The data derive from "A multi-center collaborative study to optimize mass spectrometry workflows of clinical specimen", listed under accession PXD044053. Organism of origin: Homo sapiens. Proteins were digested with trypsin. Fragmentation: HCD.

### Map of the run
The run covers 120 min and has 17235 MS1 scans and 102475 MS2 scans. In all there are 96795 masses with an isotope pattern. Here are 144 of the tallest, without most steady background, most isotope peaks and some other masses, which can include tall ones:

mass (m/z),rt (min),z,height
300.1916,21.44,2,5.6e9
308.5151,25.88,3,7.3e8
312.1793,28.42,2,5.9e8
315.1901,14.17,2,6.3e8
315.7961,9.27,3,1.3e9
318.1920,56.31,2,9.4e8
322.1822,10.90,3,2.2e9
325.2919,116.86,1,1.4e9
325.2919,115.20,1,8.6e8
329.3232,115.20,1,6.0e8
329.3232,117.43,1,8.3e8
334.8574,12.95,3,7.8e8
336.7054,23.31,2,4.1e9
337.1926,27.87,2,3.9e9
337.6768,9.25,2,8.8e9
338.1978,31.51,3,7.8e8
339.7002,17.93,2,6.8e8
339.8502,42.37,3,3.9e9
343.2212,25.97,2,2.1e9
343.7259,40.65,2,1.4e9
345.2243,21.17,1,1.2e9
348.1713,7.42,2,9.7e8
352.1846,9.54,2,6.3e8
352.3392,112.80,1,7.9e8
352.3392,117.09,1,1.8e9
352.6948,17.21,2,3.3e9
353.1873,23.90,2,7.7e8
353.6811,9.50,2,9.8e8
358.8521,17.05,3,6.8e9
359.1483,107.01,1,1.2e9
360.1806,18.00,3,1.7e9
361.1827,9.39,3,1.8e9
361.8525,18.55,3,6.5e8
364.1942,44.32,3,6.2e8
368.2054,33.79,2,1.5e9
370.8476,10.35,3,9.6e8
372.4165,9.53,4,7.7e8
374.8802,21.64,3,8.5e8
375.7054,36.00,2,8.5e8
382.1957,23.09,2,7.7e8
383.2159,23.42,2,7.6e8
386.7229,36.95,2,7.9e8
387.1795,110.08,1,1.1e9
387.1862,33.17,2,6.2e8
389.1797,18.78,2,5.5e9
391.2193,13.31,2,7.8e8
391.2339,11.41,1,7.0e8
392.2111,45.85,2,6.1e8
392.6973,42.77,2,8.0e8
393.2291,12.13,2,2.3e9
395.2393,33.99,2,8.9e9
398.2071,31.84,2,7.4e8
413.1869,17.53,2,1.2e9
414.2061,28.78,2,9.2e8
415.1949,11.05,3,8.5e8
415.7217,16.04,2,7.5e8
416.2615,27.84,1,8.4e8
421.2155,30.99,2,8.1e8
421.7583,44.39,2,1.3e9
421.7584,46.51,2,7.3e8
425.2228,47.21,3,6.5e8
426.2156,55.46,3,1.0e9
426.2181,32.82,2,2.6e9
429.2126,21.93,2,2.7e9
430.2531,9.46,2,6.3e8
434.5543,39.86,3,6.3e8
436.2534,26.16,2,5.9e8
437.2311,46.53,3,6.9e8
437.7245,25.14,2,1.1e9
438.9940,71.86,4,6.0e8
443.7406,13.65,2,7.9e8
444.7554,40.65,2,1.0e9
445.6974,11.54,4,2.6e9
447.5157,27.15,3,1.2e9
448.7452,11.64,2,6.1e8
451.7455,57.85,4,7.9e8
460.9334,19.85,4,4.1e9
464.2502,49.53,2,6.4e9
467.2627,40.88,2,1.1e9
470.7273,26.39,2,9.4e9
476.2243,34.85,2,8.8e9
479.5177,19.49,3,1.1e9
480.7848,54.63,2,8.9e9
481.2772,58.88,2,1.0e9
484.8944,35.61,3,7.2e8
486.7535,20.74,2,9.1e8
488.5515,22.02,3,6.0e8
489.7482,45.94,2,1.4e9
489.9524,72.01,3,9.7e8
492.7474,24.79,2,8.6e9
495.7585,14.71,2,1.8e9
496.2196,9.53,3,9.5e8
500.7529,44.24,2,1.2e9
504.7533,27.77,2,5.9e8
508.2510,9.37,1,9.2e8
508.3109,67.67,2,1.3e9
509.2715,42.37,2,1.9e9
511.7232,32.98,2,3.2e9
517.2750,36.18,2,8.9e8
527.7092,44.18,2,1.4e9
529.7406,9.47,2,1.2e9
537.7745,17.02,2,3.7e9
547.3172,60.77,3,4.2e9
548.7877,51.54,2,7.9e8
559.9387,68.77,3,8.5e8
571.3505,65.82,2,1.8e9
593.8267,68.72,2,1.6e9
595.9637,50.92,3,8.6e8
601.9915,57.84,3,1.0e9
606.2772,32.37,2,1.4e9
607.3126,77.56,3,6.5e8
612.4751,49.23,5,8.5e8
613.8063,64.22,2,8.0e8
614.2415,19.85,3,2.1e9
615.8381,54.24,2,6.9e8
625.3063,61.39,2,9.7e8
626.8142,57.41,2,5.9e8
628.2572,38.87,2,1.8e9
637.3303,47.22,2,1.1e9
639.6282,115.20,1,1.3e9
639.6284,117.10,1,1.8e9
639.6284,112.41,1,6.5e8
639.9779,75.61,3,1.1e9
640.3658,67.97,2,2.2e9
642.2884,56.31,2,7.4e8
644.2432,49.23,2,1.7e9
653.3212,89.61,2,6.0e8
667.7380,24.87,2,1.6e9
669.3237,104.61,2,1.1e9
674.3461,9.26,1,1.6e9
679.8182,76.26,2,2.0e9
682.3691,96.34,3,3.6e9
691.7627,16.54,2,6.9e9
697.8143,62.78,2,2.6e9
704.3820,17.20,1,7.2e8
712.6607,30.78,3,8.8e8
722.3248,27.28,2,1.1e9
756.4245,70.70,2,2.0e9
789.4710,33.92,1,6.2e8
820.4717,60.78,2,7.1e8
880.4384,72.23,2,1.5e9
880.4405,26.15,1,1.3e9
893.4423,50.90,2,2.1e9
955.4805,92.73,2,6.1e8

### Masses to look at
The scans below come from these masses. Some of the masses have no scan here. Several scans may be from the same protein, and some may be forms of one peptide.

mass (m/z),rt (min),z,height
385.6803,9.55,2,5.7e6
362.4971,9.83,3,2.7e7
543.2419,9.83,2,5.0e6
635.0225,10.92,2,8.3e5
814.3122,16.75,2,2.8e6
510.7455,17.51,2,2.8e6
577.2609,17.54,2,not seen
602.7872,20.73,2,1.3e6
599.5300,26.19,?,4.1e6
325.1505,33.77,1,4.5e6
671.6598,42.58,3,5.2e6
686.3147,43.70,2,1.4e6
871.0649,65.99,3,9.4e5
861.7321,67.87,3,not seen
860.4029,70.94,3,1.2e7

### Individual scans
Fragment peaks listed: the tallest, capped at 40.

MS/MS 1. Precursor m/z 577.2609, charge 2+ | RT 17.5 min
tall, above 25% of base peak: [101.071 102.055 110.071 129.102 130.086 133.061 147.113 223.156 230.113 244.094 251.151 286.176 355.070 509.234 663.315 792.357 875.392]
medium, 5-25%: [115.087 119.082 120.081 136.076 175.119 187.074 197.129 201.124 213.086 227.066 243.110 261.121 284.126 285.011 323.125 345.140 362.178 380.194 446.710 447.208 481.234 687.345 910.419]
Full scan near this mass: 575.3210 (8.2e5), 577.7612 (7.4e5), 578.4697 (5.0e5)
What each peak is: {"133.061": "y1 +N", "261.121": "y2 +Q", "251.151": "b2 +HL", "380.194": "b3 +E", "509.234": "b4 +E", "663.315": "b6 +PG", "792.357": "b7 +E", "447.208": "b8^2 +T", "243.110": "y2-H2O", "244.094": "y2-NH3", "345.140": "y3-NH3", "362.178": "b3-H2O", "875.392": "b8-H2O", "223.156": "a2", "187.074": "internal GE", "230.113": "internal TQ", "284.126": "internal EPG", "101.071": "Imm-Q", "102.055": "Imm-E", "110.071": "Imm-H"}
Rank 1: HLEEPGETQN, near certain
From: Secretogranin-1 (CHGB, P05060)

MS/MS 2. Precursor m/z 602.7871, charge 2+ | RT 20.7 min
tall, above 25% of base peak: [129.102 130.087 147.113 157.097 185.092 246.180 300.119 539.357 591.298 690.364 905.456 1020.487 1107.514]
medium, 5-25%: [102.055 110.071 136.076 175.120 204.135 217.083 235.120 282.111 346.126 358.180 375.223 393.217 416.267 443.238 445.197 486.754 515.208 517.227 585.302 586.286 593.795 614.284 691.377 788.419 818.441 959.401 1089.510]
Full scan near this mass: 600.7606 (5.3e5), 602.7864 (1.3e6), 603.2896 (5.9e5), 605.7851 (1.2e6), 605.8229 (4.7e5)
What each peak is: {"147.113": "y1 +K", "246.180": "y2 +V", "375.223": "y3 +E", "591.298": "y5 +SE", "690.364": "y6 +V", "905.456": "y8 +SQ", "1020.487": "y9 +D", "1107.514": "y10 +S", "185.092": "b2 +PS", "300.119": "b3 +D", "515.208": "b5 +SQ", "614.284": "b6 +V", "959.401": "b9 +SEE", "129.102": "y1-H2O", "130.087": "y1-NH3", "1089.510": "y10-H2O", "282.111": "b3-H2O", "157.097": "a2", "586.286": "a6", "217.083": "internal SE", "346.126": "internal SEE", "102.055": "Imm-E"}
Rank 1: PSDSQVSEEVK, near certain
From: Secretogranin-1 (CHGB, P05060)

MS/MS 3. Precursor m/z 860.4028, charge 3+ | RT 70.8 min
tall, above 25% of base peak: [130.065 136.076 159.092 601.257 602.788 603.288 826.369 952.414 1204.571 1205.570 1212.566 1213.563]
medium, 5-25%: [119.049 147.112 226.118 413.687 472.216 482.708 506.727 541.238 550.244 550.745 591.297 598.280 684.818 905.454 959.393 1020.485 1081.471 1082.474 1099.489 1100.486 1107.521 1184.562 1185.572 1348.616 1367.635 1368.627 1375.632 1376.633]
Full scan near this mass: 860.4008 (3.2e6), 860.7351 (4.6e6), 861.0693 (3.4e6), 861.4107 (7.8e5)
Relative to scan 2, this peptide measures about 1374.63 Da heavier. Shared peaks include that scan's y1, y5, y8, y9 and y10.
What each peak is: {"147.112": "y1 +K", "591.297": "y5", "905.454": "y8 +SQV", "1020.485": "y9 +D", "1107.521": "y10 +S", "1204.571": "y11 +P", "602.788": "y11^2", "1367.635": "y12 +Y", "472.216": "b4", "601.257": "b5 +E", "826.369": "b7 +PQ", "413.687": "b7^2", "506.727": "b8^2 +W", "1099.489": "b9 +S", "550.244": "b9^2", "1212.566": "b10 +L", "1375.632": "b11 +Y", "1081.471": "b9-H2O", "541.238": "b9-H2O^2", "598.280": "b10-NH3^2", "1184.562": "a10", "226.118": "internal PQ", "136.076": "Imm-Y", "159.092": "Imm-W", "550.745": "b9^2 13C", "603.288": "y11^2 13C", "1082.474": "b9-H2O 13C", "1100.486": "b9 13C", "1185.572": "a10 13C", "1205.570": "y11 13C", "1213.563": "b10 13C", "1368.627": "y12 13C", "1376.633": "b11 13C"}
Rank 1: ERADEPQWSLYPSDSQVSEEVK, near certain
From: Secretogranin-1 (CHGB, P05060)

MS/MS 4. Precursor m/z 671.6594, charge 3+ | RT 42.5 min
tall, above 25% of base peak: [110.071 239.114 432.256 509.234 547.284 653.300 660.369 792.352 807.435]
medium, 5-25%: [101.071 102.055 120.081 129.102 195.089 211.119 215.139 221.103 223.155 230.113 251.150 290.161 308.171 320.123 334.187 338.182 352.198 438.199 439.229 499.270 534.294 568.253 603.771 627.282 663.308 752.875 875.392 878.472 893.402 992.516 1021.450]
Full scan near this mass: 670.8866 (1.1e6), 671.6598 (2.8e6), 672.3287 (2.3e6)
Relative to scan 1, this peptide measures about 859.45 Da heavier. Shared peaks include scan 1's b2, b4, b6 and b7. Shifted by that mass: that scan's y1 to 992.516 (y8 here).
What each peak is: {"432.256": "y3 +ERK", "547.284": "y4 +N[Deamidated]", "660.369": "y5 +L", "807.435": "y6 +F", "878.472": "y7 +A", "992.516": "y8 +N", "752.875": "y13^2", "251.150": "b2 +HL", "509.234": "b4 +EE", "663.308": "b6 +PG", "792.352": "b7 +E", "893.402": "b8 +T", "1021.450": "b9 +Q", "568.253": "b10^2 +N", "603.771": "b11^2 +A", "129.102": "y1-H2O", "875.392": "b8-H2O", "438.199": "b8-H2O^2", "223.155": "a2", "352.198": "a3", "230.113": "internal TQ", "101.071": "Imm-Q", "102.055": "Imm-E", "110.071": "Imm-H", "120.081": "Imm-F"}
Rank 1: HLEEPGETQNAFLN[Deamidated]ERK, near certain
From: Secretogranin-1 (CHGB, P05060)

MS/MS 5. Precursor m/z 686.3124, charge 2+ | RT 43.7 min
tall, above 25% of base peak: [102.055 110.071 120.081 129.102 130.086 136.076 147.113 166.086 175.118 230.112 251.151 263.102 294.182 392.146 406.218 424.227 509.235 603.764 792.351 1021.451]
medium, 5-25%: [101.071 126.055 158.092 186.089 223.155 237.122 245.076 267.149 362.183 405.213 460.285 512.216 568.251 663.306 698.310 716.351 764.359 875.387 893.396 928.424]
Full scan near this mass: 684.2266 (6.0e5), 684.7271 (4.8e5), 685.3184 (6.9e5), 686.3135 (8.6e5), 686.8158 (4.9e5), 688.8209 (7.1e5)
Against scan 1, this peptide measures about 218.10 Da heavier. Shared peaks include scan 1's b2, b4, b6 and b7.
What each peak is: {"166.086": "y1 +F", "237.122": "y2 +A", "251.151": "b2 +HL", "509.235": "b4 +EE", "663.306": "b6 +PG", "792.351": "b7 +E", "893.396": "b8 +T", "1021.451": "b9 +Q", "568.251": "b10^2 +N", "603.764": "b11^2 +A", "362.183": "b3-H2O", "875.387": "b8-H2O", "223.155": "a2", "764.359": "a7", "101.071": "Imm-Q", "102.055": "Imm-E", "110.071": "Imm-H", "120.081": "Imm-F"}
Rank 1: HLEEPGETQNAF, near certain
From: Secretogranin-1 (CHGB, P05060)

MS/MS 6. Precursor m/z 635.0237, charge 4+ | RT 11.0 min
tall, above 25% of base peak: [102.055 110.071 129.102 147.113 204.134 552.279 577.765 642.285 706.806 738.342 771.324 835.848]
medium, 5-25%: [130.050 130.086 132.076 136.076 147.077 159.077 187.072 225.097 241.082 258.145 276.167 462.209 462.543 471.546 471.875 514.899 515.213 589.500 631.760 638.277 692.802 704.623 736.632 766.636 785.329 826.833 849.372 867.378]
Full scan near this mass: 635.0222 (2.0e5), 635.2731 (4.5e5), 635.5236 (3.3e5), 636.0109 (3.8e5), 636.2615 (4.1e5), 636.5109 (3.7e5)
What each peak is: {"147.113": "y1 +K", "552.279": "y4 +NYQ", "738.342": "y6 +GE", "867.378": "y7 +E", "225.097": "b2 +HS", "577.765": "b9^2", "642.285": "b10^2 +E", "706.806": "b11^2 +E", "471.546": "b11^3", "771.324": "b12^2 +E", "835.848": "b13^2 +E", "129.102": "y1-H2O", "130.086": "y1-NH3", "258.145": "y2-NH3", "849.372": "y7-H2O", "826.833": "b13-H2O^2", "159.077": "internal EG-CO", "187.072": "internal EG", "102.055": "Imm-E", "110.071": "Imm-H", "136.076": "Imm-Y"}
Rank 1: HSEK[Carbamidomethyl]SQREDEEEEEGENYQK, long shot
From: Secretogranin-1 (CHGB, P05060), if the peptide is right

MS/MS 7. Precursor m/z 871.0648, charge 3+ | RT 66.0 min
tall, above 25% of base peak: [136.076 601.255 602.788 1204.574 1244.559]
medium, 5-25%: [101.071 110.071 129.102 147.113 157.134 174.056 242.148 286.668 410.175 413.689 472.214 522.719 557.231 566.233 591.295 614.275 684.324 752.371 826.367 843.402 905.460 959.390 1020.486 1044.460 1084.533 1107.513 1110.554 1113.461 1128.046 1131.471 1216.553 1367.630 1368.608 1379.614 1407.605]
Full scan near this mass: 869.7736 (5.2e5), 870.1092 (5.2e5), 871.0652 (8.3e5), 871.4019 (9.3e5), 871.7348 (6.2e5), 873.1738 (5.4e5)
Against scan 3, this peptide measures about 31.99 Da heavier. Shared peaks include that scan's y1, y5, y8, y9, y10, y11, y11^2 and y12. Moved by the same mass, divided by the ion's charge: that scan's b8^2 to 522.719, b9 to 1131.471, b9^2 to 566.233, b10 to 1244.559, b11 to 1407.605.
What each peak is: {"147.113": "y1 +K", "591.295": "y5", "905.460": "y8 +SQV", "1020.486": "y9 +D", "1107.513": "y10 +S", "1204.574": "y11 +P", "602.788": "y11^2", "1367.630": "y12 +Y", "684.324": "y12^2", "472.214": "b4", "601.255": "b5 +E", "826.367": "b7 +PQ", "413.689": "b7^2", "522.719": "b8^2 +W[Dioxidation]", "1131.471": "b9 +S", "566.233": "b9^2", "1244.559": "b10 +L", "1407.605": "b11 +Y", "129.102": "y1-H2O", "1113.461": "b9-H2O", "557.231": "b9-H2O^2", "614.275": "b10-NH3^2", "1216.553": "a10", "1379.614": "a11", "101.071": "Imm-Q", "136.076": "Imm-Y"}
Rank 1: ERADEPQW[Dioxidation]SLYPSDSQVSEEVK, very likely
From: Secretogranin-1 (CHGB, P05060)

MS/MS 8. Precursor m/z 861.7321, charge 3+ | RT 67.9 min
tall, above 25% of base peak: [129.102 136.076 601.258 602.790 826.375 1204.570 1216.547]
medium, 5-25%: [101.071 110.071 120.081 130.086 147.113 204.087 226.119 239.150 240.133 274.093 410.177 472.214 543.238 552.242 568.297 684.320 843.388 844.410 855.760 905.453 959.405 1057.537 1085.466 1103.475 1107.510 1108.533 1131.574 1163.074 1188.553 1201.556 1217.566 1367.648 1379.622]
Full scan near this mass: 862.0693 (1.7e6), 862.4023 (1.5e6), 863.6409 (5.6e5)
What each peak is: {"147.113": "y1 +K", "905.453": "y8", "1107.510": "y10 +SD", "1204.570": "y11 +P", "602.790": "y11^2", "1367.648": "y12 +Y", "684.320": "y12^2", "472.214": "b4", "601.258": "b5 +E", "826.375": "b7 +PQ", "1103.475": "b9 +W[Trp->Kynurenin]S", "552.242": "b9^2", "1216.547": "b10 +L", "1379.622": "b11 +Y", "129.102": "y1-H2O", "130.086": "y1-NH3", "1085.466": "b9-H2O", "543.238": "b9-H2O^2", "226.119": "internal PQ", "101.071": "Imm-Q", "136.076": "Imm-Y"}
Rank 1: ERADEPQW[Trp->Kynurenin]SLYPSDSQVSEEVK, toss-up
From: Secretogranin-1 (CHGB, P05060), if the peptide is right

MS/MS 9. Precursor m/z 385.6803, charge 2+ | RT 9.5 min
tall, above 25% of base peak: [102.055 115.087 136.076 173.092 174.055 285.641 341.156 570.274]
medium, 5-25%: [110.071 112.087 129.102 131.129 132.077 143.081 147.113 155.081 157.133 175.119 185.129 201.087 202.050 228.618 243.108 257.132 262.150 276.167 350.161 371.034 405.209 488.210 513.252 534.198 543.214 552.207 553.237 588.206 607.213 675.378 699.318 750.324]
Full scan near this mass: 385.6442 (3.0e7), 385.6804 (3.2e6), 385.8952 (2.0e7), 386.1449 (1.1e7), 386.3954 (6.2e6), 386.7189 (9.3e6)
What each peak is: {"175.119": "y1 +R", "262.150": "y2 +S", "228.618": "y4^2 +GH", "513.252": "y5 +G", "257.132": "y5^2", "570.274": "y6 +G", "285.641": "y6^2", "699.318": "y7 +E", "350.161": "y7^2", "201.087": "b2 +AE", "341.156": "y7-H2O^2", "173.092": "a2", "102.055": "Imm-E", "110.071": "Imm-H", "112.087": "Imm-R-NH3"}
Rank 1: AEGGGHSR, near certain
From: Secretogranin-1 (CHGB, P05060)

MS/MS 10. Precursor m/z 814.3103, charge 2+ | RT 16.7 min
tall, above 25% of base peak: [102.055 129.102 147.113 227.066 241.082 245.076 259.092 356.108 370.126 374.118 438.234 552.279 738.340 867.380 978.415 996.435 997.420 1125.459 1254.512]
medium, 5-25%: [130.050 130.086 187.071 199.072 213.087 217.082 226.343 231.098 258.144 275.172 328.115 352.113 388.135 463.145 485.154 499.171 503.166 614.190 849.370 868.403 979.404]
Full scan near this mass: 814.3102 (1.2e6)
What each peak is: {"147.113": "y1 +K", "275.172": "y2 +Q", "438.234": "y3 +Y", "552.279": "y4 +N", "738.340": "y6 +GE", "867.380": "y7 +E", "996.435": "y8 +E", "1125.459": "y9 +E", "1254.512": "y10 +E", "245.076": "b2 +ED", "374.118": "b3 +E", "503.166": "b4 +E", "129.102": "y1-H2O", "130.086": "y1-NH3", "258.144": "y2-NH3", "849.370": "y7-H2O", "978.415": "y8-H2O", "979.404": "y8-NH3", "227.066": "b2-H2O", "356.108": "b3-H2O", "485.154": "b4-H2O", "614.190": "b5-H2O", "102.055": "a1", "217.082": "a2", "187.071": "internal EG", "231.098": "internal EE-CO", "241.082": "internal EE-H2O", "259.092": "internal EE", "370.126": "internal EEE-H2O", "388.135": "internal EEE"}
Rank 1: EDEEEEEGENYQK, very likely
From: Secretogranin-1 (CHGB, P05060)

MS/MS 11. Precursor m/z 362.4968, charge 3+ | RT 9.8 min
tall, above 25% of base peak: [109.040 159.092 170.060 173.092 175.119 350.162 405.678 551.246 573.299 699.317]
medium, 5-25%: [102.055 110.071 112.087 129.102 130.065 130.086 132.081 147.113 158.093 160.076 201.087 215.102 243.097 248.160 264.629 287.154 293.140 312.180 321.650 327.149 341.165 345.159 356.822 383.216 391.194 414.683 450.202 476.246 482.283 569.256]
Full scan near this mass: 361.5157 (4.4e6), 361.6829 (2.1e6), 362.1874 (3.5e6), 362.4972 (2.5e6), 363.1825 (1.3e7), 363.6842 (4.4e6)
What each peak is: {"391.194": "y3 +SRE", "264.629": "y4^2 +H", "293.140": "y5^2 +G", "321.650": "y6^2 +G", "699.317": "y7 +G", "350.162": "y7^2", "414.683": "y8^2 +E", "450.202": "y9^2 +A", "405.678": "y8-H2O^2", "356.822": "precursor-NH3^3", "102.055": "Imm-E", "110.071": "Imm-H", "112.087": "Imm-R-NH3", "159.092": "Imm-W"}
Rank 1: WAEGGGHSRE, near certain
From: Secretogranin-1 (CHGB, P05060)

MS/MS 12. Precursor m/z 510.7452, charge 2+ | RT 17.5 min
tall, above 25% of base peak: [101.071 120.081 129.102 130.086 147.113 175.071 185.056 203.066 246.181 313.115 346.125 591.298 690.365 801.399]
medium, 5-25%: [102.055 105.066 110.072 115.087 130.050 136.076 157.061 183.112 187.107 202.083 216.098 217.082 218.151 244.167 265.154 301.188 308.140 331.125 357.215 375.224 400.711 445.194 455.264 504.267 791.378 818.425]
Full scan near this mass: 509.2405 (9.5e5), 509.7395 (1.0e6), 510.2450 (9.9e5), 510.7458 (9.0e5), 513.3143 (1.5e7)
Against scan 2, the neutral mass is about 184.08 Da lighter. The peaks in common include scan 2's y1, y2, y3, y5 and y6. Shifted by that mass: that scan's b5 to 331.125 (b3 here).
What each peak is: {"147.113": "y1 +K", "246.181": "y2 +V", "375.224": "y3 +E", "504.267": "y4 +E", "591.298": "y5 +S", "690.365": "y6 +V", "818.425": "y7 +Q", "203.066": "b2 +DS", "331.125": "b3 +Q", "129.102": "y1-H2O", "130.086": "y1-NH3", "357.215": "y3-H2O", "801.399": "y7-NH3", "400.711": "y7-H2O^2", "185.056": "b2-H2O", "313.115": "b3-H2O", "175.071": "a2", "187.107": "internal VS", "216.098": "internal SQ", "217.082": "internal SE", "346.125": "internal SEE", "445.194": "internal VSEE", "101.071": "Imm-Q", "102.055": "Imm-E"}
Rank 1: DSQVSEEVK, near certain
From: Secretogranin-1 (CHGB, P05060)

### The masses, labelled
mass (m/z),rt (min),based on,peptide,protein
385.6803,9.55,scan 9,AEGGGHSR,CHGB
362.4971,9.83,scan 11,WAEGGGHSRE,CHGB
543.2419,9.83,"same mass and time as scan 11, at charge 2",WAEGGGHSRE,CHGB
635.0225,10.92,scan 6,HSEK[Carbamidomethyl]SQREDEEEEEGENYQK (only a guess),"CHGB, if the peptide is right"
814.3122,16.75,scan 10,EDEEEEEGENYQK,CHGB
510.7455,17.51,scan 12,DSQVSEEVK,CHGB
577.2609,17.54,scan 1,HLEEPGETQN,CHGB
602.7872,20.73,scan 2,PSDSQVSEEVK,CHGB
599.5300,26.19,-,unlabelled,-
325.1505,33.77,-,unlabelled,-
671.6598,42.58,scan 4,HLEEPGETQNAFLN[Deamidated]ERK,CHGB
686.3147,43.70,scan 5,HLEEPGETQNAF,CHGB
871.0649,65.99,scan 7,ERADEPQW[Dioxidation]SLYPSDSQVSEEVK,CHGB
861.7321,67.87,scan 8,ERADEPQW[Trp->Kynurenin]SLYPSDSQVSEEVK (only a guess),"CHGB, if the peptide is right"
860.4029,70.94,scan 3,ERADEPQWSLYPSDSQVSEEVK,CHGB

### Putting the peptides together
- Scans 1, 2, 3, 4, 5, 7, 9, 10, 11 and 12: 9 peptides of Secretogranin-1 (CHGB, P05060). These scans cover residues 123-153, 163-175 and 187-203 of its 677 residues. Scans 6 and 8 may belong here too.